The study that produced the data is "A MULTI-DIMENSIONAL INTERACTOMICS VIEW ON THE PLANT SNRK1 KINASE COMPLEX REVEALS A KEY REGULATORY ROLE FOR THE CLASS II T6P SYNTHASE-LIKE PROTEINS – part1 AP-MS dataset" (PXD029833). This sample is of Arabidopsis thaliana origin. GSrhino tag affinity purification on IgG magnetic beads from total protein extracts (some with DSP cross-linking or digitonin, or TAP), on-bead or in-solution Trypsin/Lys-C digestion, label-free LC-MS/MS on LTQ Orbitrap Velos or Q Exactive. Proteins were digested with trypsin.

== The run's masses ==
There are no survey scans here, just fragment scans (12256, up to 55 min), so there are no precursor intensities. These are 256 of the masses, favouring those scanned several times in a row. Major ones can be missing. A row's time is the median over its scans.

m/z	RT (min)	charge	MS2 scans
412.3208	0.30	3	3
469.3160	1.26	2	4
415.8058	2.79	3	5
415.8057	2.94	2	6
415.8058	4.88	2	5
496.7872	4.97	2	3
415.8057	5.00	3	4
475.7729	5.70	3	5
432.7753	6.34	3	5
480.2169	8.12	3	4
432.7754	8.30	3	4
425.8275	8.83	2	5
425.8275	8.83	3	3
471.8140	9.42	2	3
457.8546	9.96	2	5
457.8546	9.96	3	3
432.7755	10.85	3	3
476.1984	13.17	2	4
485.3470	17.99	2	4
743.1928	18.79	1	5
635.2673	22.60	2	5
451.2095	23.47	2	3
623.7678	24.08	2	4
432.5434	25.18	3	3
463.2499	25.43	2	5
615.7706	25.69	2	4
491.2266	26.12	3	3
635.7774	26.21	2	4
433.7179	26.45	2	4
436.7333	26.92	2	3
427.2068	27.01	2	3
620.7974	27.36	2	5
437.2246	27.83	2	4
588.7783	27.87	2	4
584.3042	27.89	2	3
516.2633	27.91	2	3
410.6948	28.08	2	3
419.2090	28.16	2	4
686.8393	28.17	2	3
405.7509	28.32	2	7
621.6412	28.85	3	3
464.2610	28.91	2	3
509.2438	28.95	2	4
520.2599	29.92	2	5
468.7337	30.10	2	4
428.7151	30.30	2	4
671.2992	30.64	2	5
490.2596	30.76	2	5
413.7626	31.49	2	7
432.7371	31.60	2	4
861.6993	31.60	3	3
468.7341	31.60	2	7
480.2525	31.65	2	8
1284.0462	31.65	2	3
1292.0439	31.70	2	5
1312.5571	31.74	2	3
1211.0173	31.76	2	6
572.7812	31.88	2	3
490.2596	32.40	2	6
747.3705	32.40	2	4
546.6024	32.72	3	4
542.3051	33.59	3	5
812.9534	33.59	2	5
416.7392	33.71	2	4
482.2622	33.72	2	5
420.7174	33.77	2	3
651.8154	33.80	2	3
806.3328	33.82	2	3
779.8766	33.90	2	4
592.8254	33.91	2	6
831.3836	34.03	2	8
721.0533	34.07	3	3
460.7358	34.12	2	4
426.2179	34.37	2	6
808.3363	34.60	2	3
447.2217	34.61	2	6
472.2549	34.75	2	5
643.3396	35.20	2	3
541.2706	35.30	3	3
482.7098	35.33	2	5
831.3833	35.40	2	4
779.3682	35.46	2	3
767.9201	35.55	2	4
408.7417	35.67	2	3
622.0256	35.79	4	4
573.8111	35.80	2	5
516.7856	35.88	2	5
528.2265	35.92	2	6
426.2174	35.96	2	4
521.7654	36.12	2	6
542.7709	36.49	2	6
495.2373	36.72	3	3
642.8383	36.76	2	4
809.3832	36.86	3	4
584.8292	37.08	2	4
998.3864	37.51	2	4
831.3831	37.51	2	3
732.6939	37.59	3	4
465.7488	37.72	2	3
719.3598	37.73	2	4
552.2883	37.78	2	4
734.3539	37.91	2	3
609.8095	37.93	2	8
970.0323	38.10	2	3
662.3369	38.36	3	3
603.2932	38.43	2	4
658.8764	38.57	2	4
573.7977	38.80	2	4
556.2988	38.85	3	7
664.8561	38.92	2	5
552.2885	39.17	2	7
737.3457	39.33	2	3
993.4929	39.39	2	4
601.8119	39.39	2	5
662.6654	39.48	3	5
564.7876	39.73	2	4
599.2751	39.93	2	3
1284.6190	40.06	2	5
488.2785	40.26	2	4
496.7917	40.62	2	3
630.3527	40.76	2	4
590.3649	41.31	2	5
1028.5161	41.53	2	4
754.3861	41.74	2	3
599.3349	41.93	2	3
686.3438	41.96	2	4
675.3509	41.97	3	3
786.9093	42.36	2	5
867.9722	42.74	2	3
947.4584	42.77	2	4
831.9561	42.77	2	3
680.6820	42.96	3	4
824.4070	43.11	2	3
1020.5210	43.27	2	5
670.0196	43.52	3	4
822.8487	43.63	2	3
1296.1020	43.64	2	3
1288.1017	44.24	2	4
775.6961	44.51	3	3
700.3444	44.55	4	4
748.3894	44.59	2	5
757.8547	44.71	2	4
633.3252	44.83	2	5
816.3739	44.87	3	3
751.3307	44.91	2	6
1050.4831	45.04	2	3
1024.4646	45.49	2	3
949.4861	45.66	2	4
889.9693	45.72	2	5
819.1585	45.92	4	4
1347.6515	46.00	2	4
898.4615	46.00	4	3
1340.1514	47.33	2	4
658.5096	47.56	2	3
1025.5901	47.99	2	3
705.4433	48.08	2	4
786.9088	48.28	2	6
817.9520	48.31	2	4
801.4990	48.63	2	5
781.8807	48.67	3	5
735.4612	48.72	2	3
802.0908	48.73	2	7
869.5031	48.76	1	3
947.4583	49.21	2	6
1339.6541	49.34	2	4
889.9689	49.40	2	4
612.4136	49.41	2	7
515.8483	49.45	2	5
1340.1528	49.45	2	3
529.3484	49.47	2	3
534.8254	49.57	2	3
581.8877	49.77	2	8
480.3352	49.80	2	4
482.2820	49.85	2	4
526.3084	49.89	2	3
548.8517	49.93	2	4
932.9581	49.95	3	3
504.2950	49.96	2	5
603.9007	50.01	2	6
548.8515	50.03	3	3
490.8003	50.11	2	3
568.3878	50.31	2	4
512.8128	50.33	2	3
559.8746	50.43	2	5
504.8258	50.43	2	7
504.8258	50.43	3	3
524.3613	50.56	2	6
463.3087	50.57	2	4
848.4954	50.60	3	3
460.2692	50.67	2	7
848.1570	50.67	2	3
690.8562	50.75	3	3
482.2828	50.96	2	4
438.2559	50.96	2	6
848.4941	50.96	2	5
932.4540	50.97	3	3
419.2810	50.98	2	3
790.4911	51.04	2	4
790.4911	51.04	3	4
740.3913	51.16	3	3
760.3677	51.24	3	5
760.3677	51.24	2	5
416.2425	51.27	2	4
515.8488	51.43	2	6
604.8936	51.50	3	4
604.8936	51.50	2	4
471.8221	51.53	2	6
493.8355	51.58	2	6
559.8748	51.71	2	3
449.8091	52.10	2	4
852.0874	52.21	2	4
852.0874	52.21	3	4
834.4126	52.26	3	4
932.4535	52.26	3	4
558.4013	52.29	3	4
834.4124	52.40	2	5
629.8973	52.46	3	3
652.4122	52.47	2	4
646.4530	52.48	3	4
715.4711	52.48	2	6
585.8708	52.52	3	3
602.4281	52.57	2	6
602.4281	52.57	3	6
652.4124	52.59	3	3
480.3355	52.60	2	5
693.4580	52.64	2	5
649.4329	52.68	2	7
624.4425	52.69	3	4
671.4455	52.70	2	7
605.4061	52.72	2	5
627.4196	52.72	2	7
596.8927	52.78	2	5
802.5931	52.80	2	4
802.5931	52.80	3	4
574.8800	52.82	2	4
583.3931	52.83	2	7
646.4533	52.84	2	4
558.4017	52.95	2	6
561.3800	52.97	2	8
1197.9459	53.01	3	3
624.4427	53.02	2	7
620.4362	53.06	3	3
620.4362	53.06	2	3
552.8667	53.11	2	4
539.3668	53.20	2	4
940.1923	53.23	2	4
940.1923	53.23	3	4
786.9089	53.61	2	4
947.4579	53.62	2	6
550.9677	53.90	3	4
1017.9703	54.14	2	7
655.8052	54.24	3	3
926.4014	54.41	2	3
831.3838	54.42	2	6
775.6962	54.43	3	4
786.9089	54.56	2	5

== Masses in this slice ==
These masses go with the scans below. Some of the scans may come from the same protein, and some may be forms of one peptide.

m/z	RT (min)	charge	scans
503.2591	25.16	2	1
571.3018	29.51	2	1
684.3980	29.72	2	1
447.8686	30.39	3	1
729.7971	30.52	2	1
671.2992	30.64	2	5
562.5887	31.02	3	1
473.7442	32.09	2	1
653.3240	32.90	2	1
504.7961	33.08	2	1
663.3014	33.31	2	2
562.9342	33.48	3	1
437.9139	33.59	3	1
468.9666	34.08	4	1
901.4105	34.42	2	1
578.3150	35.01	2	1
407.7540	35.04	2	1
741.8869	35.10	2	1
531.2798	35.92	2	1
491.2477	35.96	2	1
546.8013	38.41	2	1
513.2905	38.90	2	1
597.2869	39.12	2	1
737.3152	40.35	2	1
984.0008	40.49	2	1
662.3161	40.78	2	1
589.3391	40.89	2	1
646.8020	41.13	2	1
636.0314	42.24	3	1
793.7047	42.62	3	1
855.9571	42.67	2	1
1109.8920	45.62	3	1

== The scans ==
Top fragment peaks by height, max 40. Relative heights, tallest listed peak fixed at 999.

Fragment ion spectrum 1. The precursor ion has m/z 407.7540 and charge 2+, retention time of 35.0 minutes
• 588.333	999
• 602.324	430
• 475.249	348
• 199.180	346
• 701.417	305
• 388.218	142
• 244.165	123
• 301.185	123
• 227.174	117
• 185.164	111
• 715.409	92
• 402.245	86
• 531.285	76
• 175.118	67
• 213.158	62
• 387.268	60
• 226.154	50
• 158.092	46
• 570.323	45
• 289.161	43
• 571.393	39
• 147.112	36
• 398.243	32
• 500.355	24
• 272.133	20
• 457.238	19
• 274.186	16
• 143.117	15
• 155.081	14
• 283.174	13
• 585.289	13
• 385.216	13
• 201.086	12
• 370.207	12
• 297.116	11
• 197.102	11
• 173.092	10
Marked peaks: 147.112: y1 +K; 244.165: y2 +P; 301.185: y3 +G; 388.218: y4 +S; 475.249: y5 +S; 588.333: y6 +I; 701.417: y7 +L; 227.174: b2 +LL; 226.154: y2-H2O; 283.174: y3-H2O; 370.207: y4-H2O; 457.238: y5-H2O; 570.323: y6-H2O; 199.180: a2; 155.081: internal GP
Candidate: LLISSGPK [firm, 99%]
Protein: Cleavage and polyadenylation specificity factor subunit 1 (CPSF160, Q9FGR0)

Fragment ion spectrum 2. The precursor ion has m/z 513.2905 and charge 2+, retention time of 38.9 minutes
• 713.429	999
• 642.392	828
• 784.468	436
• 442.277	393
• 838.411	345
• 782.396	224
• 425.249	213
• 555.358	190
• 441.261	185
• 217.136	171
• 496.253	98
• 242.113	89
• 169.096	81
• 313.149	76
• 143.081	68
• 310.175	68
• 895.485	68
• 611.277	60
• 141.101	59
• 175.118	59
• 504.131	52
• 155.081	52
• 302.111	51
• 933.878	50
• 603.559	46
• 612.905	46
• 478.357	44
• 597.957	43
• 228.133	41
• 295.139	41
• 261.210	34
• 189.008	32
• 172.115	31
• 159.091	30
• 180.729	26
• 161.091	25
Marked peaks: 175.118: y1 +R; 442.277: y4 +PGL; 555.358: y5 +L; 642.392: y6 +S; 713.429: y7 +A; 784.468: y8 +A; 441.261: y9 2+ +P; 242.113: b3 +SGP; 313.149: b4 +A; 425.249: y4-NH3; 295.139: b4-H2O; 141.101: internal PA-CO; 143.081: internal AA; 155.081: internal GP; 169.096: internal PA
Candidate: SGPAASLPGLR [firm, 99%]
Protein: Cleavage and polyadenylation specificity factor subunit 1 (CPSF160, Q9FGR0)

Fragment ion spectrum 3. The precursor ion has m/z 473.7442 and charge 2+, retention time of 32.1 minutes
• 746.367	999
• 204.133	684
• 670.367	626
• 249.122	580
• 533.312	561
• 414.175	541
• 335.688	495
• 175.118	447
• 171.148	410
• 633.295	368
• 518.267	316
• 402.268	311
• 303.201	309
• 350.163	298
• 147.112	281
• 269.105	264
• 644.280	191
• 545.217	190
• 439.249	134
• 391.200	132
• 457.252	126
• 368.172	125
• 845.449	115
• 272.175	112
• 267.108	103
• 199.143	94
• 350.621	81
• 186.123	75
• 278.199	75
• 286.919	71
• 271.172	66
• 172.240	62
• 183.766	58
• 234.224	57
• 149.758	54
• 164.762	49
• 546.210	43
Marked peaks: 147.112: y1 +K; 204.133: y2 +G; 303.201: y3 +V; 402.268: y4 +V; 533.312: y5 +M; 670.367: y6 +H; 335.688: y6 2+; 414.175: b3 +FEH; 545.217: b4 +M; 644.280: b5 +V; 186.123: y2-H2O; 391.200: y7-H2O 2+; 249.122: a2; 171.148: internal VV-CO; 199.143: internal VV; 267.108: internal EH; 269.105: internal HM; 368.172: internal HMV
Candidate: FEHMVVGK [firm, 99%]
Protein: H/ACA ribonucleoprotein complex non-core subunit NAF1 (AT9943_LOCUS229, A0A7G2DTZ7)

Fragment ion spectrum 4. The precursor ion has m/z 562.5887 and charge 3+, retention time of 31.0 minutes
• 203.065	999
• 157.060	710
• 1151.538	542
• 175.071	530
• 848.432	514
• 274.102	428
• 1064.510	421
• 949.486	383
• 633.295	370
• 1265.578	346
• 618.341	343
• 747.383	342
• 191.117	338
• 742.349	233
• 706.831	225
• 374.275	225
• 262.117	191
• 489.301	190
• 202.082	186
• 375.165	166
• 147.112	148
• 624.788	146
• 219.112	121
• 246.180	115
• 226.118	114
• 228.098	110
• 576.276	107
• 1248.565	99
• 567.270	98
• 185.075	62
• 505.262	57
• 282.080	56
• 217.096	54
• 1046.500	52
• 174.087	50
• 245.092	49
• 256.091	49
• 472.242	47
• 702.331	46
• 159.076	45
Marked peaks: 147.112: y1 +K; 246.180: y2 +V; 374.275: y3 +K; 489.301: y4 +D; 618.341: y5 +E; 747.383: y6 +E; 848.432: y7 +T; 949.486: y8 +T; 1064.510: y9 +D; 1151.538: y10 +S; 576.276: y10 2+; 1265.578: y11 +N; 633.295: y11 2+; 706.831: y12 2+ +F; 742.349: y13 2+ +A; 203.065: b2 +SD; 274.102: b3 +A; 1046.500: y9-H2O; 567.270: y10-H2O 2+; 1248.565: y11-NH3; 256.091: b3-H2O; 175.071: a2; 174.087: internal NS-CO; 191.117: internal AF-CO; 202.082: internal NS; 219.112: internal AF; 262.117: internal FN; 472.242: internal EDKV
Candidate: SDAFNSDTTEEDKVK [firm, 99%]
Protein: 5'-3' exoribonuclease 3 (XRN3, Q9FQ03)

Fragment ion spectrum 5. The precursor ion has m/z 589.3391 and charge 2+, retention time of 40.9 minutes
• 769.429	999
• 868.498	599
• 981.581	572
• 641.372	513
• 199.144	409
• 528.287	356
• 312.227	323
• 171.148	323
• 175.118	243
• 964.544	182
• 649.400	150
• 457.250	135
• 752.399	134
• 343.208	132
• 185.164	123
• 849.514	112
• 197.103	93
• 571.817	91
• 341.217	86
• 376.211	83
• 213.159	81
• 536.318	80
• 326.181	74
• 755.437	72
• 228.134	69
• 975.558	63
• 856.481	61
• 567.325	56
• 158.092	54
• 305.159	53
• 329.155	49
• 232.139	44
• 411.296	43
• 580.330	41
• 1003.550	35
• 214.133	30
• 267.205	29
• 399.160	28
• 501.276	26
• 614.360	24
Marked peaks: 175.118: y1 +R; 536.318: y4 +LTF; 649.400: y5 +I; 849.514: y7 +SI; 964.544: y8 +D; 329.155: b3 +GRD; 755.437: b7; 856.481: b8 +T; 1003.550: b9 +F; 158.092: y1-NH3; 305.159: y2-NH3; 197.103: b2-NH3; 399.160: b4-NH3; 975.558: a9; 580.330: prec-H2O 2+
Candidate: GRDSIILTFR [firm, 99%]
Protein: Cleavage and polyadenylation specificity factor subunit 1 (CPSF160, Q9FGR0)

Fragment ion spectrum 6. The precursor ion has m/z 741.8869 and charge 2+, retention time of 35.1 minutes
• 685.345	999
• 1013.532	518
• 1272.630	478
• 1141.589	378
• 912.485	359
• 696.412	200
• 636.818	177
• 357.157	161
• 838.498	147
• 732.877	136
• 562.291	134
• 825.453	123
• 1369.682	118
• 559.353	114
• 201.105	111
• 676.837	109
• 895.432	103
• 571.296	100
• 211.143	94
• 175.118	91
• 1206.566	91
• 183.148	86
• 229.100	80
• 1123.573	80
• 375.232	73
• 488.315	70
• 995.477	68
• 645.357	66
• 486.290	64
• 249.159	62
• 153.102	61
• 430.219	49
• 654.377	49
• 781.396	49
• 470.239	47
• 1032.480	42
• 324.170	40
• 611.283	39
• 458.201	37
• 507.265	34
Marked peaks: 175.118: y1 +R; 375.232: y3 +TV; 488.315: y4 +L; 559.353: y5 +A; 696.412: y6 +H; 825.453: y7 +E; 912.485: y8 +S; 1013.532: y9 +T; 507.265: y9 2+; 1141.589: y10 +Q; 1272.630: y11 +M; 636.818: y11 2+; 1369.682: y12 +P; 685.345: y12 2+; 211.143: b2 +IP; 470.239: b4 +MQ; 1123.573: y10-H2O; 562.291: y10-H2O 2+; 676.837: y12-NH3 2+; 324.170: b3-H2O; 183.148: a2; 732.877: prec-H2O 2+; 201.105: internal PM-CO; 229.100: internal PM; 357.157: internal PMQ; 458.201: internal PMQT
Candidate: IPMQTSEHALTVR [firm, 99%]
Protein: Cleavage and polyadenylation specificity factor subunit 1 (CPSF160, Q9FGR0)

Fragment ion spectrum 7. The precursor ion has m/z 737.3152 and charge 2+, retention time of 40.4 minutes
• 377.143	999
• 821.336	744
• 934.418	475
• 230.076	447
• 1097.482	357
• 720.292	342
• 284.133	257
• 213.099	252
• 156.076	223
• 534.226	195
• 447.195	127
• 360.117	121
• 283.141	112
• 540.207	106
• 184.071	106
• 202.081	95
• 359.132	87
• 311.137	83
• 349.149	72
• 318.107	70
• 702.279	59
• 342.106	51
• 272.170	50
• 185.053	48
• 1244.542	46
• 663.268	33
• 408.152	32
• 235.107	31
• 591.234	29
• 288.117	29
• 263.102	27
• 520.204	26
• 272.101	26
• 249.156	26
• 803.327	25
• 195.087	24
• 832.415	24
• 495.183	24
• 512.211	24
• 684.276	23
Marked peaks: 156.076: y1 +H; 213.099: y2 +G; 284.133: y3 +A; 447.195: y4 +Y; 534.226: y5 +S; 663.268: y6 +E; 720.292: y7 +G; 821.336: y8 +T; 934.418: y9 +I; 1097.482: y10 +Y; 1244.542: y11 +F; 230.076: b2 +ND; 377.143: b3 +F; 540.207: b4 +Y; 195.087: y2-H2O; 702.279: y7-H2O; 803.327: y8-H2O; 359.132: b3-H2O; 360.117: b3-NH3; 202.081: a2; 349.149: a3; 512.211: a4; 235.107: internal YA; 263.102: internal DF; 283.141: internal FY-CO; 288.117: internal TGE; 311.137: internal FY
Candidate: NDFYITGESYAGH [firm, 99%]
Protein: Serine carboxypeptidase-like 49 (SCPL49, P32826) (or a close relative)

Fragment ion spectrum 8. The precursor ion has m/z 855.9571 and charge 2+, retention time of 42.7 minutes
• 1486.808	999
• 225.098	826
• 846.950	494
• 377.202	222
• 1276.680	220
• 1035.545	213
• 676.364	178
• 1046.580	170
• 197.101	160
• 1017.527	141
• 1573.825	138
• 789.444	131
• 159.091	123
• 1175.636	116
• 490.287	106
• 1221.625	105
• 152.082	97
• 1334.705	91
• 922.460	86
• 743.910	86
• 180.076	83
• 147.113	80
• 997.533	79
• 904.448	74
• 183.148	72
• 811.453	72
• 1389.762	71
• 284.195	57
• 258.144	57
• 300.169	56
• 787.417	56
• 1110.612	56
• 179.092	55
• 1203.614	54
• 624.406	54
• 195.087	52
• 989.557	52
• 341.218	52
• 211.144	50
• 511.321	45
Marked peaks: 147.113: y1 +K; 377.202: y3 +TE; 490.287: y4 +I; 676.364: y5 +W; 789.444: y6 +L; 989.557: y8 +SI; 1046.580: y9 +G; 1175.636: y10 +E; 1276.680: y11 +T; 1389.762: y12 +L; 1486.808: y13 +P; 743.910: y13 2+; 1573.825: y14 +S; 787.417: y14 2+; 225.098: b2 +HS; 922.460: b9; 1035.545: b10 +L; 1221.625: b11 +W; 1334.705: b12 +I; 258.144: y2-H2O; 904.448: b9-H2O; 1017.527: b10-H2O; 1203.614: b11-H2O; 197.101: a2; 846.950: prec-H2O 2+; 183.148: internal PL-CO; 211.144: internal PL; 300.169: internal LW; 159.091: W immonium
Candidate: HSPLTEGSILWITEK [firm, 99%]
Protein: H/ACA ribonucleoprotein complex non-core subunit NAF1 (AT9943_LOCUS229, A0A7G2DTZ7)

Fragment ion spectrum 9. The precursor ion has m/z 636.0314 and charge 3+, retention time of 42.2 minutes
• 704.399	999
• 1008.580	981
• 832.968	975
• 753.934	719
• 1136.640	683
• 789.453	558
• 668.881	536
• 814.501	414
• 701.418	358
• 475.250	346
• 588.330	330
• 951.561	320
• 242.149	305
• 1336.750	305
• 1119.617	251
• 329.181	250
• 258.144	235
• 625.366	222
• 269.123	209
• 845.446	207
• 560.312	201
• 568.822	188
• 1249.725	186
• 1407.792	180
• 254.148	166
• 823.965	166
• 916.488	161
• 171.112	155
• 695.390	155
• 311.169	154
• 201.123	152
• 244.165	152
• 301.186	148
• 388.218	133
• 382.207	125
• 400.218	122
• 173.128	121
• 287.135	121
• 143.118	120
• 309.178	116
Against scan 1, the neutral mass is about 1091.58 Da heavier. The peaks in common include that scan's y2, y3, y4, y5, y6 and y7.
Marked peaks: 244.165: y2 +PK; 301.186: y3 +G; 388.218: y4 +S; 475.250: y5 +S; 588.330: y6 +I; 701.418: y7 +L; 814.501: y8 +L; 951.561: y9 +H; 1008.580: y10 +G; 1136.640: y11 +Q; 568.822: y11 2+; 1249.725: y12 +I; 625.366: y12 2+; 1336.750: y13 +S; 668.881: y13 2+; 1407.792: y14 +A; 704.399: y14 2+; 753.934: y15 2+ +V; 789.453: y16 2+ +A; 832.968: y17 2+ +S; 242.149: b3 +GAI; 329.181: b4 +S; 400.218: b5 +A; 1119.617: y11-NH3; 560.312: y11-NH3 2+; 695.390: y14-H2O 2+; 823.965: y17-H2O 2+; 311.169: b4-H2O; 382.207: b5-H2O; 143.118: internal AV-CO; 171.112: internal AV; 173.128: internal IS-CO; 201.123: internal IS; 258.144: internal SAV
Candidate: GAISAVASIQGHLLISSGPK [firm, 99%]
Protein: Cleavage and polyadenylation specificity factor subunit 1 (CPSF160, Q9FGR0)

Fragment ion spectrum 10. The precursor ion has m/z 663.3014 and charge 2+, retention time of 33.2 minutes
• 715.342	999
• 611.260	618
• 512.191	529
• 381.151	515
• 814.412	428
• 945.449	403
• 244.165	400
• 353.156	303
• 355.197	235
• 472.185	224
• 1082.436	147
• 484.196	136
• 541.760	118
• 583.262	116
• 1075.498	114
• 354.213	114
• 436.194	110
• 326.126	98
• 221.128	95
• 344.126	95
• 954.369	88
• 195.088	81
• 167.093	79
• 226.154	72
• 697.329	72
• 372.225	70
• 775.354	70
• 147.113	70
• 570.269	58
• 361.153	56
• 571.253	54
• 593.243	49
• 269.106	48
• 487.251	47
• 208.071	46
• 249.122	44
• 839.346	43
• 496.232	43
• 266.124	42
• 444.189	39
Marked peaks: 147.113: y1 +K; 244.165: y2 +P; 372.225: y3 +Q; 487.251: y4 +D; 715.342: y6 +PM; 814.412: y7 +V; 945.449: y8 +M; 541.760: y9 2+ +H; 570.269: y10 2+ +G; 381.151: b4; 512.191: b5 +M; 611.260: b6 +V; 839.346: b8 +PM; 954.369: b9 +D; 1082.436: b10 +Q; 226.154: y2-H2O; 354.213: y3-H2O; 355.197: y3-NH3; 697.329: y6-H2O; 593.243: b6-H2O; 353.156: a4; 484.196: a5; 583.262: a6; 167.093: internal GH-CO; 195.088: internal GH; 266.124: internal AGH; 269.106: internal HM; 326.126: internal GHM; 344.126: internal PMD; 472.185: internal PMDQ
Candidate: DAGHMVPMDQPK [firm, 99%]
Protein: Serine carboxypeptidase-like 49 (SCPL49, P32826) (or a close relative)

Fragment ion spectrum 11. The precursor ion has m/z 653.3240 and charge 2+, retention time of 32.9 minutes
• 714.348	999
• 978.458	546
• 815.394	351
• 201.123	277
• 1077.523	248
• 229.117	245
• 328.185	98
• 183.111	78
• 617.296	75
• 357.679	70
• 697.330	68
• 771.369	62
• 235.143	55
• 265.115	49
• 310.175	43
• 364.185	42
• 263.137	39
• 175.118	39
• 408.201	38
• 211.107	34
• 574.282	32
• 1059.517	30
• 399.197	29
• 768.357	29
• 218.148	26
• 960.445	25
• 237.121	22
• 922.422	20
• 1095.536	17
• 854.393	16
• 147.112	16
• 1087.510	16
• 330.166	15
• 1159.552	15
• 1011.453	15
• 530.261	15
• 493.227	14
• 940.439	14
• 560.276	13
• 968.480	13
Marked peaks: 175.118: y1 +R; 560.276: y4 +QQE; 617.296: y5 +G; 714.348: y6 +P; 357.679: y6 2+; 815.394: y7 +T; 408.201: y7 2+; 978.458: y8 +Y; 1077.523: y9 +V; 229.117: b2 +EV; 328.185: b3 +V; 399.197: y7-H2O 2+; 960.445: y8-H2O; 1059.517: y9-H2O; 530.261: y9-H2O 2+; 211.107: b2-H2O; 310.175: b3-H2O; 574.282: b5-H2O; 201.123: a2; 235.143: internal VY-CO; 237.121: internal YT-CO; 263.137: internal VY; 265.115: internal YT; 364.185: internal VYT
Candidate: EVVYTPGQQER [firm, 99%]
Protein: 5'-3' exoribonuclease 3 (XRN3, Q9FQ03)

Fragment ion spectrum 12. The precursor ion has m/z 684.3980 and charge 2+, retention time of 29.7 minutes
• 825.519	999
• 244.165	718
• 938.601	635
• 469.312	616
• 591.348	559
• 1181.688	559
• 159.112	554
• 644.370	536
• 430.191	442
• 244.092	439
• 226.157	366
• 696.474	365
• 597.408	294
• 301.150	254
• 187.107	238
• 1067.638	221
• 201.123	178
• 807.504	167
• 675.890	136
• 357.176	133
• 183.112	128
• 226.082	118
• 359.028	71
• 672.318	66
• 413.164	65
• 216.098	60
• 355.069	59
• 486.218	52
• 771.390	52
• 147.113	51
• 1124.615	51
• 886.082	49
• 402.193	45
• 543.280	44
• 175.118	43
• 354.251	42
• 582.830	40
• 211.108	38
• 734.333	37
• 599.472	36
Marked peaks: 147.113: y1 +K; 244.165: y2 +P; 469.312: y4 +PK; 597.408: y5 +K; 696.474: y6 +V; 825.519: y7 +E; 938.601: y8 +I; 1067.638: y9 +E; 1181.688: y10 +N; 591.348: y10 2+; 187.107: b2 +SV; 301.150: b3 +N; 430.191: b4 +E; 543.280: b5 +I; 672.318: b6 +E; 771.390: b7 +V; 354.251: y3-H2O; 807.504: y7-H2O; 582.830: y10-NH3 2+; 413.164: b4-NH3; 159.112: a2; 675.890: prec-NH3 2+; 216.098: internal NE-CO; 226.082: internal NE-H2O; 244.092: internal NE; 357.176: internal NEI; 486.218: internal NEIE
Candidate: SVNEIEVKPKPK [firm, 99%]
Protein: Mitotic checkpoint protein BUB3.1 (BUB3.1, Q9LJN8) (or a close relative)

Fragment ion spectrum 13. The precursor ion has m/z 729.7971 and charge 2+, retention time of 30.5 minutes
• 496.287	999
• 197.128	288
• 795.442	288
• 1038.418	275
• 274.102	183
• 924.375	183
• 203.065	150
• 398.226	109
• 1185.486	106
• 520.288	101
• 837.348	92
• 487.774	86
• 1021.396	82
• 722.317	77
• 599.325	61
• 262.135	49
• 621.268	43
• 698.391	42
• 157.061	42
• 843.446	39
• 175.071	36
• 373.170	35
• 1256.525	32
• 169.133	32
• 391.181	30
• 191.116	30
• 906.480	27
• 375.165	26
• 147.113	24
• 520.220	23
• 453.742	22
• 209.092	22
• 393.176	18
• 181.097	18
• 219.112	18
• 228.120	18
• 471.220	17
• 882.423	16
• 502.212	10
Against scan 4, the neutral mass is about 227.16 Da lighter. The peaks in common include that scan's b2, b3 and y1. Shifted by that mass: that scan's y4 to 262.135 (y2 here), y5 to 391.181 (y3 here), y6 to 520.220 (y4 here), y7 to 621.268 (y5 here), y8 to 722.317 (y6 here).
Marked peaks: 147.113: y1 +K; 262.135: y2 +D; 391.181: y3 +E; 520.220: y4 +E; 621.268: y5 +T; 722.317: y6 +T; 837.348: y7 +D; 924.375: y8 +S; 1038.418: y9 +N; 1185.486: y10 +F; 1256.525: y11 +A; 203.065: b2 +SD; 274.102: b3 +A; 373.170: y3-H2O; 502.212: y4-H2O; 1021.396: y9-NH3; 175.071: a2
Candidate: SDAFNSDTTEEDK [firm, 99%]
Protein: 5'-3' exoribonuclease 3 (XRN3, Q9FQ03)

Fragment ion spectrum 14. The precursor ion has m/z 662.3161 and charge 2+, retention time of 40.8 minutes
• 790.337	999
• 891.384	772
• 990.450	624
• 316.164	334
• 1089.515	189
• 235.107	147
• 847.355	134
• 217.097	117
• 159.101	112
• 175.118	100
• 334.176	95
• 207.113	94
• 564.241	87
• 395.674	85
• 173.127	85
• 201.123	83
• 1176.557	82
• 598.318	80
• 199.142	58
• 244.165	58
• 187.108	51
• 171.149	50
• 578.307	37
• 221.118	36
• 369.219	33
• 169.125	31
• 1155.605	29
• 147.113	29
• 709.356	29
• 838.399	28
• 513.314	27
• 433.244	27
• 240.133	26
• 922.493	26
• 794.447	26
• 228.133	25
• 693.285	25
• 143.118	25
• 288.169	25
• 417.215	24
Marked peaks: 175.118: y1 +R; 564.241: y4 +EME; 693.285: y5 +E; 790.337: y6 +P; 395.674: y6 2+; 891.384: y7 +T; 990.450: y8 +V; 1089.515: y9 +V; 1176.557: y10 +S; 235.107: b2 +FS; 334.176: b3 +V; 433.244: b4 +V; 217.097: b2-H2O; 316.164: b3-H2O; 207.113: a2; 171.149: internal VV-CO; 173.127: internal VT-CO; 187.108: internal SV; 199.142: internal VV; 201.123: internal VT
Candidate: FSVVTPEEMER [firm, 99%]
Protein: 5'-3' exoribonuclease 3 (XRN3, Q9FQ03)

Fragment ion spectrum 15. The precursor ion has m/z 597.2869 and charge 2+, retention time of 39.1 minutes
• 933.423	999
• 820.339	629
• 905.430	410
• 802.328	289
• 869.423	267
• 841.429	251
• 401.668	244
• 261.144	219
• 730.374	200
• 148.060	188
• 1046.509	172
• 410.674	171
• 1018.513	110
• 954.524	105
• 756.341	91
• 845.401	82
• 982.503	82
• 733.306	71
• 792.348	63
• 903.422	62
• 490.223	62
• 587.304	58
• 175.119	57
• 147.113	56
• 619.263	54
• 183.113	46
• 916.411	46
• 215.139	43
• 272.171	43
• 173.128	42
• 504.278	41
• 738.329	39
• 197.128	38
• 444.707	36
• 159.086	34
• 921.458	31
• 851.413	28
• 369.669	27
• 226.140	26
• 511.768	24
Marked peaks: 148.060: y1 +E; 261.144: y2 +I; 490.223: b3 +RWM[Oxidation]; 619.263: b4 +E; 733.306: b5 +N; 820.339: b6 +S; 410.674: b6 2+; 933.423: b7 +L; 1046.509: b8 +I; 756.341: b6-CH4SO; 802.328: b6-H2O; 401.668: b6-H2O 2+; 869.423: b7-CH4SO; 982.503: b8-CH4SO; 792.348: a6; 905.430: a7; 1018.513: a8
Candidate: RWM[Oxidation]ENSLIE [fair, 75%] or RW[Oxidation]MENSLIE [speculative, 20%]
Protein: Serine carboxypeptidase-like 49 (SCPL49, P32826)

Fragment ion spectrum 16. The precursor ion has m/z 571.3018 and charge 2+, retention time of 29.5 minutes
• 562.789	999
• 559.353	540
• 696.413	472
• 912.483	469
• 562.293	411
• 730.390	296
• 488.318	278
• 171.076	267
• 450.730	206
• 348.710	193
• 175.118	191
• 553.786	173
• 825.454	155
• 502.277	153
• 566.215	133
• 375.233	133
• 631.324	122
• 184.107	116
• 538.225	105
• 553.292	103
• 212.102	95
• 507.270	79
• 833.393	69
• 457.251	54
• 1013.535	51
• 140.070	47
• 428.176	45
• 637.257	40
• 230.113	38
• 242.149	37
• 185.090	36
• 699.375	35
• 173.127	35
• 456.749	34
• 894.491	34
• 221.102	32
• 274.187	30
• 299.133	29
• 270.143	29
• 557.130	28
Against scan 6, this peptide measures about 341.17 Da lighter. The peaks in common include that scan's y3, y4, y5, y6, y7, y8, y9 and y9 2+.
Marked peaks: 175.118: y1 +R; 274.187: y2 +V; 375.233: y3 +T; 488.318: y4 +L; 559.353: y5 +A; 696.413: y6 +H; 348.710: y6 2+; 825.454: y7 +E; 912.483: y8 +S; 456.749: y8 2+; 1013.535: y9 +T; 507.270: y9 2+; 230.113: b2 +QT; 212.102: b2-H2O; 299.133: b3-H2O; 428.176: b4-H2O; 566.215: b5-NH3; 637.257: b6-NH3; 562.293: prec-H2O 2+; 562.789: prec-NH3 2+
Candidate: QTSEHALTVR [firm, 99%]
Protein: Cleavage and polyadenylation specificity factor subunit 1 (CPSF160, Q9FGR0)

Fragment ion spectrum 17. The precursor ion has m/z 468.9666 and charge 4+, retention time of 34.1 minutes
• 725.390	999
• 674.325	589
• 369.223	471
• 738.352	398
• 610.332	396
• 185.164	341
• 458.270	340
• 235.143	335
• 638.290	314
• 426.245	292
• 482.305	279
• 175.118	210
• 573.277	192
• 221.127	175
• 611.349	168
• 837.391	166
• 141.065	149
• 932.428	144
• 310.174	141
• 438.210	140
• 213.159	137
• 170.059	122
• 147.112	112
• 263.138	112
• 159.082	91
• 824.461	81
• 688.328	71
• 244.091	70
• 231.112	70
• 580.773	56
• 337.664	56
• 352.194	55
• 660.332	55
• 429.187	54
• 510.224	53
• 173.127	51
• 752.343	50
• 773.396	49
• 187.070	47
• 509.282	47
Marked peaks: 147.112: y1 +K; 310.174: y2 +Y; 738.352: y6; 438.210: y7 2+ +H; 932.428: y8 +G; 580.773: y10 2+ +DL; 638.290: y11 2+ +D; 187.070: b2 +AD; 244.091: b3 +G
Candidate: ADGGPTVDDLGHHAGYYK [firm, 99%]
Protein: Serine carboxypeptidase-like 49 (SCPL49, P32826)

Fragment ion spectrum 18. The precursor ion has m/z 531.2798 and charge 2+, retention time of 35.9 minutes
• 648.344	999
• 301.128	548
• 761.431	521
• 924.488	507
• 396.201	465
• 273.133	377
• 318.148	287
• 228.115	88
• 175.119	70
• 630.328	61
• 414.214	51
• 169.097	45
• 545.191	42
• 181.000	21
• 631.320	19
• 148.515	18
Marked peaks: 175.119: y1 +R; 648.344: y6; 761.431: y7 +I; 924.488: y8 +Y; 301.128: b2 +HY; 414.214: b3 +I; 630.328: y6-H2O; 631.320: y6-NH3; 396.201: b3-H2O; 273.133: a2; 169.097: internal PA
Candidate: HYIPAFASR [firm, 99%]
Protein: Serine carboxypeptidase-like 49 (SCPL49, P32826)

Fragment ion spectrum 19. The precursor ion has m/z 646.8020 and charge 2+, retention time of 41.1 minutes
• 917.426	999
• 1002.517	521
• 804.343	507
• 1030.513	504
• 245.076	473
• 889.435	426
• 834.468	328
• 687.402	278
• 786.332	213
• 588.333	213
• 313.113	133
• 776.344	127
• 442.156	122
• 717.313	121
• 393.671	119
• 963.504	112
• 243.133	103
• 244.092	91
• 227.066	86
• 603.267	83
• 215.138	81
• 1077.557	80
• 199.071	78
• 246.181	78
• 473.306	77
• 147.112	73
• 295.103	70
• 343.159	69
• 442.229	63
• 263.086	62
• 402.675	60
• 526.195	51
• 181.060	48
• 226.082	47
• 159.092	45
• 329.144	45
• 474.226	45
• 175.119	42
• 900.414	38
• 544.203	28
Marked peaks: 263.086: y2 +ED; 474.226: b3 +RWM; 603.267: b4 +E; 717.313: b5 +N; 804.343: b6 +S; 402.675: b6 2+; 917.426: b7 +L; 1030.513: b8 +I; 245.076: y2-H2O; 786.332: b6-H2O; 393.671: b6-H2O 2+; 776.344: a6; 889.435: a7; 1002.517: a8; 215.138: internal IE-CO; 226.082: internal EN-H2O; 243.133: internal IE; 244.092: internal EN; 159.092: W immonium
Candidate: RWMENSLIED [firm, 99%]
Protein: Serine carboxypeptidase-like 49 (SCPL49, P32826)

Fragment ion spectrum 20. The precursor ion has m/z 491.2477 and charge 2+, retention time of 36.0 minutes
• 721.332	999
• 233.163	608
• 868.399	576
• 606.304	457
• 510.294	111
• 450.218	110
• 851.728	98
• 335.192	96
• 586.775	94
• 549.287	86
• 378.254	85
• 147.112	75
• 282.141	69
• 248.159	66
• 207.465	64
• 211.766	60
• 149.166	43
Marked peaks: 147.112: y1 +K; 248.159: y2 +T; 335.192: y3 +S; 450.218: y4 +D; 549.287: y5 +V; 606.304: y6 +G; 721.332: y7 +D; 868.399: y8 +F; 233.163: a2
Candidate: LFDGVDSTK [firm, 99%]
Protein: Cleavage and polyadenylation specificity factor subunit 1 (CPSF160, Q9FGR0)

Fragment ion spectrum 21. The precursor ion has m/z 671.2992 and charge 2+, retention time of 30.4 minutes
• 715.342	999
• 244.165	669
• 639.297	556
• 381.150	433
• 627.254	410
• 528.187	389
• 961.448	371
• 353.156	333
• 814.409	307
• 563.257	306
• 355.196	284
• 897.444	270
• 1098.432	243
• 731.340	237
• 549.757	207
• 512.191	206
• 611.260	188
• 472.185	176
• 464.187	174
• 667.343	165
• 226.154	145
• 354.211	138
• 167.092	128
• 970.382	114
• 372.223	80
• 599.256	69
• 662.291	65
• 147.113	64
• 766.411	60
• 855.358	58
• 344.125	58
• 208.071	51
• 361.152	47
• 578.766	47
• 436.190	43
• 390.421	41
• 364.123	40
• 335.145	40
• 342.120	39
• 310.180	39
Relative to scan 10, the neutral mass is about 16.00 Da heavier. Recurring here: scan 10's b4, y1, y2, y3, y6 and y7. Moved by the same mass: that scan's b5 to 528.187, b6 to 627.254, b9 to 970.382, b10 to 1098.432, y8 to 961.448.
Marked peaks: 147.113: y1 +K; 244.165: y2 +P; 372.223: y3 +Q; 715.342: y6 +PMD; 814.409: y7 +V; 961.448: y8 +M[Oxidation]; 549.757: y9 2+ +H; 381.150: b4; 528.187: b5 +M[Oxidation]; 627.254: b6 +V; 970.382: b9 +PMD; 1098.432: b10 +Q; 226.154: y2-H2O; 354.211: y3-H2O; 355.196: y3-NH3; 897.444: y8-CH4SO; 464.187: b5-CH4SO; 563.257: b6-CH4SO; 353.156: a4; 599.256: a6; 639.297: prec-CH4SO 2+; 662.291: prec-H2O 2+; 342.120: internal GHM[Oxidation]; 344.125: internal PMD; 472.185: internal PMDQ
Candidate: DAGHM[Oxidation]VPMDQPK [firm, 99%]
Protein: Serine carboxypeptidase-like 49 (SCPL49, P32826) (or a close relative)

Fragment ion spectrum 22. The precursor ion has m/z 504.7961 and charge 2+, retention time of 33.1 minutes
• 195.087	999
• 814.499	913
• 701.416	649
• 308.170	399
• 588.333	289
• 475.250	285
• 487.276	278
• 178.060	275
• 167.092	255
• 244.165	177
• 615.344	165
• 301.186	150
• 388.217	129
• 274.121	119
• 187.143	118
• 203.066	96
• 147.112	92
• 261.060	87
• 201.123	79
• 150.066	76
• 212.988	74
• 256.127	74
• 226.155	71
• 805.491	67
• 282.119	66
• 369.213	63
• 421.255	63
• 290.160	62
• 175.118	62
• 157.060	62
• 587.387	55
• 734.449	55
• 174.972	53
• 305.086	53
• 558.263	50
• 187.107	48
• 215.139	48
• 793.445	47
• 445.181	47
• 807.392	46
Against scan 1, the neutral mass is about 194.08 Da heavier. Shared peaks include that scan's y1, y2, y3, y4, y5, y6 and y7. Shifted by that mass: that scan's b2 to 421.255 (b4 here).
Marked peaks: 147.112: y1 +K; 244.165: y2 +P; 301.186: y3 +G; 388.217: y4 +S; 475.250: y5 +S; 588.333: y6 +I; 701.416: y7 +L; 814.499: y8 +L; 195.087: b2 +GH; 308.170: b3 +L; 421.255: b4 +L; 226.155: y2-H2O; 290.160: b3-H2O; 167.092: a2; 201.123: internal IS
Candidate: GHLLISSGPK [firm, 99%]
Protein: Cleavage and polyadenylation specificity factor subunit 1 (CPSF160, Q9FGR0)

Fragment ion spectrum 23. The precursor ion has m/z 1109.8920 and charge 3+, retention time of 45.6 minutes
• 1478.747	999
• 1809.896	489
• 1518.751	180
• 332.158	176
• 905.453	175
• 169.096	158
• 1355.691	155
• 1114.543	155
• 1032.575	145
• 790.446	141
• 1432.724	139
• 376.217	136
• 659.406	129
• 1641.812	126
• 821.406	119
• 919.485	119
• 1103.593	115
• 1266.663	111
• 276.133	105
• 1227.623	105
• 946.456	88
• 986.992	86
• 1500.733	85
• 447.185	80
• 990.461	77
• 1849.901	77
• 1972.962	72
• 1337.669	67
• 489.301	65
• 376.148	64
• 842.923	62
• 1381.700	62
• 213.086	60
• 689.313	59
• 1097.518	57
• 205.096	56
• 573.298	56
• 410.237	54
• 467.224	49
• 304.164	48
Marked peaks: 376.217: y3 +TQK; 489.301: y4 +I; 659.406: y6 +GL; 790.446: y7 +M; 919.485: y8 +E; 1032.575: y9 +L; 1266.663: y11 +YA; 1381.700: y12 +D; 1478.747: y13 +P; 1641.812: y14 +Y; 821.406: y14 2+; 1809.896: y16 +PA; 905.453: y16 2+; 1972.962: y17 +Y; 986.992: y17 2+; 205.096: b2 +GF; 276.133: b3 +A; 946.456: b10; 1114.543: b12 +PA; 1227.623: b13 +L; 1355.691: b14 +Q; 1518.751: b15 +Y; 1849.901: b18 +PAY; 1097.518: b12-NH3; 1337.669: b14-H2O; 1500.733: b15-H2O; 169.096: internal PA; 213.086: internal DP; 332.158: internal YPA; 376.148: internal YPD; 410.237: internal PALQ; 447.185: internal AYPD; 573.298: internal PALQY; 689.313: internal PDYALE
Candidate: GFAIGNGLTDPALQYPAYPDYALEMGLITQK [firm, 99%]
Protein: Serine carboxypeptidase-like 49 (SCPL49, P32826)

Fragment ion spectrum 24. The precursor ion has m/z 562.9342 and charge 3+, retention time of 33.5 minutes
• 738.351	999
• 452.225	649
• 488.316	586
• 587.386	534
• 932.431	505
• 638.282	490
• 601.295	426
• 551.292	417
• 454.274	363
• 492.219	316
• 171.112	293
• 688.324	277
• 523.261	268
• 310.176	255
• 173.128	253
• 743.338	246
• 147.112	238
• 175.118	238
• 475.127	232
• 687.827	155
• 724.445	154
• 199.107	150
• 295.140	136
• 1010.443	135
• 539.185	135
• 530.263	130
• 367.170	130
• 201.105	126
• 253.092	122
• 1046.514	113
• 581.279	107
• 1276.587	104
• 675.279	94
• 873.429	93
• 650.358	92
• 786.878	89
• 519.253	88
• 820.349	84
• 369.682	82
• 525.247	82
Against scan 17, the neutral mass is about 186.06 Da lighter. Recurring here: scan 17's y1, y2, y6, y8 and y11 2+.
Marked peaks: 147.112: y1 +K; 310.176: y2 +Y; 530.263: y4 +GY; 601.295: y5 +A; 738.351: y6 +H; 369.682: y6 2+; 932.431: y8 +GH; 523.261: y9 2+ +L; 638.282: y11 2+ +DD; 687.827: y12 2+ +V; 786.878: y14 2+ +PT; 295.140: b4-H2O
Candidate: GGPTVDDLGHHAGYYK [firm, 99%]
Protein: Serine carboxypeptidase-like 49 (SCPL49, P32826)

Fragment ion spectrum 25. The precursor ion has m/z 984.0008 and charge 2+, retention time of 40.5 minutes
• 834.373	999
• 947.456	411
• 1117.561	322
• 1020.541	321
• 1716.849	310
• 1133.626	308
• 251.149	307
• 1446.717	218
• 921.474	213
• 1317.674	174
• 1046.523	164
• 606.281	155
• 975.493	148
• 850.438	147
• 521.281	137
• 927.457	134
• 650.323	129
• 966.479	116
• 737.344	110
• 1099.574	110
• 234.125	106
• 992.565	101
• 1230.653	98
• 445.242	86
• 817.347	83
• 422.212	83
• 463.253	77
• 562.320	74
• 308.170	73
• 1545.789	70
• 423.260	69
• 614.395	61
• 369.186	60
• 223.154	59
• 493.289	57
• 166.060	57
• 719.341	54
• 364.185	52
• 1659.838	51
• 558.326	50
Marked peaks: 606.281: y7; 834.373: y9 +PM; 947.456: y10 +L; 1046.523: y11 +V; 1117.561: y12 +A; 1230.653: y13 +I; 1317.674: y14 +S; 1446.717: y15 +E; 1545.789: y16 +V; 1659.838: y17 +N; 1716.849: y18 +G; 927.457: y19 2+ +H; 251.149: b2 +LH; 308.170: b3 +G; 422.212: b4 +N; 521.281: b5 +V; 650.323: b6 +E; 850.438: b8 +SI; 921.474: b9 +A; 1020.541: b10 +V; 1133.626: b11 +L; 817.347: y9-NH3; 719.341: b7-H2O; 223.154: a2; 493.289: a5; 975.493: prec-NH3 2+
Candidate: LHGNVESIAVLPMGGGNSSK [firm, 99%]
Protein: Cleavage and polyadenylation specificity factor subunit 1 (CPSF160, Q9FGR0)

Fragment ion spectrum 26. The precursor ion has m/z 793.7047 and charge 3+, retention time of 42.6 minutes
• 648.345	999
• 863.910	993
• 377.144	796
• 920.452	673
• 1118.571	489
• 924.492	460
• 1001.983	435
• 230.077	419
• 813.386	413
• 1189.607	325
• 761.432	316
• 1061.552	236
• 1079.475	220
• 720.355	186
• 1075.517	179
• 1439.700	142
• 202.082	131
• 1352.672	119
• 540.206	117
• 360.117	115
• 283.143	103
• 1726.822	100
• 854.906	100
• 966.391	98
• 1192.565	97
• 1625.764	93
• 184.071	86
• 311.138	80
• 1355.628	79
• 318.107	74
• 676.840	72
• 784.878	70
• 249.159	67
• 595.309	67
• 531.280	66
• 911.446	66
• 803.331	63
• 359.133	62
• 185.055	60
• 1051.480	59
Against scan 7, the neutral mass is about 905.48 Da heavier. Recurring here: scan 7's b2, b3 and b4. Shifted by that mass: that scan's y1 to 1061.552 (y9 here), y2 to 1118.571 (y10 here), y3 to 1189.607 (y11 here), y4 to 1352.672 (y12 here), y5 to 1439.700 (y13 here).
Marked peaks: 648.345: y6; 761.432: y7 +I; 924.492: y8 +Y; 1061.552: y9 +H; 531.280: y9 2+; 1118.571: y10 +G; 1189.607: y11 +A; 595.309: y11 2+; 1352.672: y12 +Y; 676.840: y12 2+; 1439.700: y13 +S; 720.355: y13 2+; 784.878: y14 2+ +E; 1625.764: y15 +G; 813.386: y15 2+; 1726.822: y16 +T; 863.910: y16 2+; 920.452: y17 2+ +I; 1001.983: y18 2+ +Y; 1075.517: y19 2+ +F; 230.077: b2 +ND; 377.144: b3 +F; 540.206: b4 +Y; 854.906: y16-H2O 2+; 911.446: y17-H2O 2+; 359.133: b3-H2O; 360.117: b3-NH3; 202.082: a2; 283.143: internal FY-CO; 311.138: internal FY
Candidate: NDFYITGESYAGHYIPAFASR [firm, 99%]
Protein: Serine carboxypeptidase-like 49 (SCPL49, P32826)

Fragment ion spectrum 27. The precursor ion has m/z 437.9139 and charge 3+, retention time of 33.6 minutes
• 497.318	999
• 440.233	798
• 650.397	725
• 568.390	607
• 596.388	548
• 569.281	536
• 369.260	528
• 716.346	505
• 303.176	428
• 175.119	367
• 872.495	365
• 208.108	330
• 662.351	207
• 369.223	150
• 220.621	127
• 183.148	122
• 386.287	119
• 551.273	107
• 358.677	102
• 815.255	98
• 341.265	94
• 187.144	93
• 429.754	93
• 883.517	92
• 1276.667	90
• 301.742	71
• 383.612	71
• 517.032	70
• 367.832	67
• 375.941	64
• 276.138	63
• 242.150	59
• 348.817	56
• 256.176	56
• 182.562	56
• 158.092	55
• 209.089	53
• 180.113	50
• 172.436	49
Marked peaks: 175.119: y1 +R; 303.176: y3 +GA; 440.233: y4 +H; 220.621: y4 2+; 569.281: y5 +E; 716.346: y6 +F; 358.677: y6 2+; 256.176: b2 +RV; 369.260: b3 +I; 497.318: b4 +Q; 596.388: b5 +V; 872.495: b7 +FE; 158.092: y1-NH3; 551.273: y5-H2O; 276.138: y5-H2O 2+; 341.265: a3; 568.390: a5; 242.150: internal IQ
Candidate: RVIQVFEHGAR [firm, 99%]
Protein: Cleavage and polyadenylation specificity factor subunit 1 (CPSF160, Q9FGR0)

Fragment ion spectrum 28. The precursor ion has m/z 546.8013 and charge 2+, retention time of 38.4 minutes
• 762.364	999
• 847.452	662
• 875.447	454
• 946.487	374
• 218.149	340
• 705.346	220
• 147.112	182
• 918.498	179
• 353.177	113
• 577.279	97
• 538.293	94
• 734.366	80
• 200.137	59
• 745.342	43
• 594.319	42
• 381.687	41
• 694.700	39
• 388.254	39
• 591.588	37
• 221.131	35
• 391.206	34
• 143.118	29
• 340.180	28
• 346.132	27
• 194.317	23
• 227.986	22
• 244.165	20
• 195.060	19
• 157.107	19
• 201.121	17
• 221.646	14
Marked peaks: 147.112: y1 +K; 218.149: y2 +A; 388.254: y4 +GI; 391.206: b3 +RFS; 577.279: b4 +W; 705.346: b5 +Q; 353.177: b5 2+; 762.364: b6 +G; 381.687: b6 2+; 875.447: b7 +I; 946.487: b8 +A; 200.137: y2-H2O; 201.121: y2-NH3; 745.342: b6-NH3; 734.366: a6; 847.452: a7; 538.293: prec-NH3 2+
Candidate: RFSWQGIAK [firm, 99%]
Protein: 5'-3' exoribonuclease 3 (XRN3, Q9FQ03)

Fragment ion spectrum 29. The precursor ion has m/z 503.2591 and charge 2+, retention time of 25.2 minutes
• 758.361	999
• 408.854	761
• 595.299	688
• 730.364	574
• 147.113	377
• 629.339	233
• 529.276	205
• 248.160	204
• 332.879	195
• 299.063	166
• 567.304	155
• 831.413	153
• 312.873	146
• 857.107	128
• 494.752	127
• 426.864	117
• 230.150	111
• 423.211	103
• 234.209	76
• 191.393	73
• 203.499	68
Marked peaks: 147.113: y1 +K; 248.160: y2 +T; 423.211: b3 +RHE; 595.299: b5 +TA; 758.361: b6 +Y; 230.150: y2-H2O; 567.304: a5; 730.364: a6; 494.752: prec-NH3 2+
Candidate: RHETAYTK [good, 95%]
Protein: Stearoyl-[acyl-carrier-protein] 9-desaturase 7, chloroplastic (FAB2, O22832) (or a close relative)

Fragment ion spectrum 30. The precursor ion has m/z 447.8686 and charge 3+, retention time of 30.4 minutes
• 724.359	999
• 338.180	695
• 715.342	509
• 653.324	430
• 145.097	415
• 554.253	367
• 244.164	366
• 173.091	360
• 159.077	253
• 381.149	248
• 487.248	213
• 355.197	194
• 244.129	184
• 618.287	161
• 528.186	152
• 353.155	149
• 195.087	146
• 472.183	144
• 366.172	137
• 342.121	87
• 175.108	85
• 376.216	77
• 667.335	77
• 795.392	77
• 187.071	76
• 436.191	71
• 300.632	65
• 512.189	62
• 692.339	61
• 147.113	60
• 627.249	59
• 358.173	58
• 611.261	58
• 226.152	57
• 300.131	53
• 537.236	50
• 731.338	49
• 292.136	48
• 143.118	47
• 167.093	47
The same neutral mass as scan 21, at another charge and at about the same time. Shared peaks include scan 21's b4, b5, b6, y1, y2 and y6.
Marked peaks: 147.113: y1 +K; 244.164: y2 +P; 487.248: y4 +DQ; 244.129: y4 2+; 618.287: y5 +M; 715.342: y6 +P; 358.173: y6 2+; 187.071: b2 +DA; 381.149: b4 +GH; 528.186: b5 +M[Oxidation]; 627.249: b6 +V; 226.152: y2-H2O; 355.197: y3-NH3; 159.077: a2; 353.155: a4; 342.121: internal GHM[Oxidation]; 472.183: internal PMDQ
Candidate: DAGHM[Oxidation]VPMDQPK [firm, 99%]
Protein: Serine carboxypeptidase-like 49 (SCPL49, P32826) (or a close relative)

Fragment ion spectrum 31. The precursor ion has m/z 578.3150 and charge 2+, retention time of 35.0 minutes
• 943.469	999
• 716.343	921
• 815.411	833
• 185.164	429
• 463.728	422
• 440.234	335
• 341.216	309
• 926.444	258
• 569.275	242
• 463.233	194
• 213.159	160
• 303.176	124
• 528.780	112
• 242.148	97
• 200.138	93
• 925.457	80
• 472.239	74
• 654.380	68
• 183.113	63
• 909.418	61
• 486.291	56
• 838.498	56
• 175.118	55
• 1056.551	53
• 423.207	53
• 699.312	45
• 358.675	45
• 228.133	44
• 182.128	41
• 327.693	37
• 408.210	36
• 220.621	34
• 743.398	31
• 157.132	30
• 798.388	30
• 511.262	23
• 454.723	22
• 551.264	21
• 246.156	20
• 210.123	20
Relative to scan 27, this peptide measures about 156.10 Da lighter. Shared peaks include scan 27's y1, y3, y4, y5, y6 and y6 2+. Moved by the same mass: that scan's b3 to 213.159 (b2 here), b4 to 341.216 (b3 here).
Marked peaks: 175.118: y1 +R; 246.156: y2 +A; 303.176: y3 +G; 440.234: y4 +H; 569.275: y5 +E; 716.343: y6 +F; 358.675: y6 2+; 815.411: y7 +V; 408.210: y7 2+; 943.469: y8 +Q; 472.239: y8 2+; 1056.551: y9 +I; 528.780: y9 2+; 213.159: b2 +VI; 341.216: b3 +Q; 423.207: y4-NH3; 551.264: y5-H2O; 699.312: y6-NH3; 798.388: y7-NH3; 925.457: y8-H2O; 926.444: y8-NH3; 463.233: y8-H2O 2+; 463.728: y8-NH3 2+; 185.164: a2; 200.138: internal QV-CO; 228.133: internal QV; 242.148: internal IQ
Candidate: VIQVFEHGAR [firm, 99%]
Protein: Cleavage and polyadenylation specificity factor subunit 1 (CPSF160, Q9FGR0)

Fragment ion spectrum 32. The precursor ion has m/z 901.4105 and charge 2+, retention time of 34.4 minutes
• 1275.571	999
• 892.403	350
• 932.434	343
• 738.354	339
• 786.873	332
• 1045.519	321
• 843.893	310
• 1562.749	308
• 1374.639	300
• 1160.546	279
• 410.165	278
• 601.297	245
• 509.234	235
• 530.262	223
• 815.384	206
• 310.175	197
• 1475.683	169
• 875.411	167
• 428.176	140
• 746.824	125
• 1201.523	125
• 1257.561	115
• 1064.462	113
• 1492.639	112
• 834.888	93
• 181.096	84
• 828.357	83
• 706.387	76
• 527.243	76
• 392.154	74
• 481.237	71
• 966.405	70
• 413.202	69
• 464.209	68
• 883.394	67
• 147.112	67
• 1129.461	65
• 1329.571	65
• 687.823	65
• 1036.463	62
Compared with scan 17, the neutral mass is about 71.03 Da lighter. The peaks in common include scan 17's y1, y2, y6 and y8.
Marked peaks: 147.112: y1 +K; 310.175: y2 +Y; 530.262: y4 +GY; 601.297: y5 +A; 738.354: y6 +H; 875.411: y7 +H; 932.434: y8 +G; 1045.519: y9 +L; 1160.546: y10 +D; 1275.571: y11 +D; 1374.639: y12 +V; 687.823: y12 2+; 1475.683: y13 +T; 786.873: y14 2+ +P; 815.384: y15 2+ +G; 843.893: y16 2+ +G; 428.176: b5; 527.243: b6 +V; 1064.462: b11; 1201.523: b12 +H; 1329.571: b14 +AG; 1492.639: b15 +Y; 746.824: b15 2+; 828.357: b16 2+ +Y; 1257.561: y11-H2O; 834.888: y16-H2O 2+; 410.165: b5-H2O; 509.234: b6-H2O; 1036.463: a11; 892.403: prec-H2O 2+; 413.202: internal PTVD
Candidate: DGGPTVDDLGHHAGYYK [firm, 99%]
Protein: Serine carboxypeptidase-like 49 (SCPL49, P32826)

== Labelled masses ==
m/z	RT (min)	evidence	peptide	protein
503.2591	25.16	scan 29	RHETAYTK	FAB2 (or a close relative)
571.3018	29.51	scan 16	QTSEHALTVR	CPSF160
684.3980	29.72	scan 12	SVNEIEVKPKPK	BUB3.1 (or a close relative)
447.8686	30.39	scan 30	DAGHM[Oxidation]VPMDQPK	SCPL49 (or a close relative)
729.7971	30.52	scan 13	SDAFNSDTTEEDK	XRN3
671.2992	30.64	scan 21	DAGHM[Oxidation]VPMDQPK	SCPL49 (or a close relative)
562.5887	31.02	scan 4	SDAFNSDTTEEDKVK	XRN3
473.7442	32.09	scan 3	FEHMVVGK	H/ACA ribonucleoprotein complex non-core subunit NAF1 (A0A7G2DTZ7)
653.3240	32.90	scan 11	EVVYTPGQQER	XRN3
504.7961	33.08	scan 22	GHLLISSGPK	CPSF160
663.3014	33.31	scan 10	DAGHMVPMDQPK	SCPL49 (or a close relative)
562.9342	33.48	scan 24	GGPTVDDLGHHAGYYK	SCPL49
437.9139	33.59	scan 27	RVIQVFEHGAR	CPSF160
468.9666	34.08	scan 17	ADGGPTVDDLGHHAGYYK	SCPL49
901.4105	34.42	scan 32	DGGPTVDDLGHHAGYYK	SCPL49
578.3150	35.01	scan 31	VIQVFEHGAR	CPSF160
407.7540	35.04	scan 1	LLISSGPK	CPSF160
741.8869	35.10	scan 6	IPMQTSEHALTVR	CPSF160
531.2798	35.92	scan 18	HYIPAFASR	SCPL49
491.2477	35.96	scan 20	LFDGVDSTK	CPSF160
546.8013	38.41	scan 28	RFSWQGIAK	XRN3
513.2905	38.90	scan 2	SGPAASLPGLR	CPSF160
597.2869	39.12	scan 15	RWM[Oxidation]ENSLIE (site uncertain)	SCPL49
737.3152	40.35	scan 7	NDFYITGESYAGH	SCPL49 (or a close relative)
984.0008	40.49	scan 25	LHGNVESIAVLPMGGGNSSK	CPSF160
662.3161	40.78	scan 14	FSVVTPEEMER	XRN3
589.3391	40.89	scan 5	GRDSIILTFR	CPSF160
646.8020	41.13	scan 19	RWMENSLIED	SCPL49
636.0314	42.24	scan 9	GAISAVASIQGHLLISSGPK	CPSF160
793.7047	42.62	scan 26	NDFYITGESYAGHYIPAFASR	SCPL49
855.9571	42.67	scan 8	HSPLTEGSILWITEK	H/ACA ribonucleoprotein complex non-core subunit NAF1 (A0A7G2DTZ7)
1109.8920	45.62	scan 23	GFAIGNGLTDPALQYPAYPDYALEMGLITQK	SCPL49

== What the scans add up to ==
- Scans 1, 2, 5, 6, 9, 16, 20, 22, 25, 27 and 31: 11 peptides of Cleavage and polyadenylation specificity factor subunit 1 (CPSF160, Q9FGR0). These scans cover residues 112-141, 444-454, 650-660, 878-886, 1103-1115 and 1175-1194 of its 1442 residues.
- Scans 3 and 8: 2 peptides of H/ACA ribonucleoprotein complex non-core subunit NAF1 (AT9943_LOCUS229, A0A7G2DTZ7). These scans cover residues 267-274 and 387-401 of its 1061 residues.
- Scans 4, 11, 13, 14 and 28: 5 peptides of 5'-3' exoribonuclease 3 (XRN3, Q9FQ03). These scans cover residues 253-263, 518-532, 547-557 and 664-672 of its 1020 residues.
- Scans 7, 10, 15, 17, 18, 19, 21, 23, 24, 26, 30 and 32: 10 peptides of Serine carboxypeptidase-like 49 (SCPL49, P32826). These scans cover residues 88-105, 221-241, 258-288, 471-482 and 490-499 of its 516 residues. 2 of the peptides could also come from a close relative.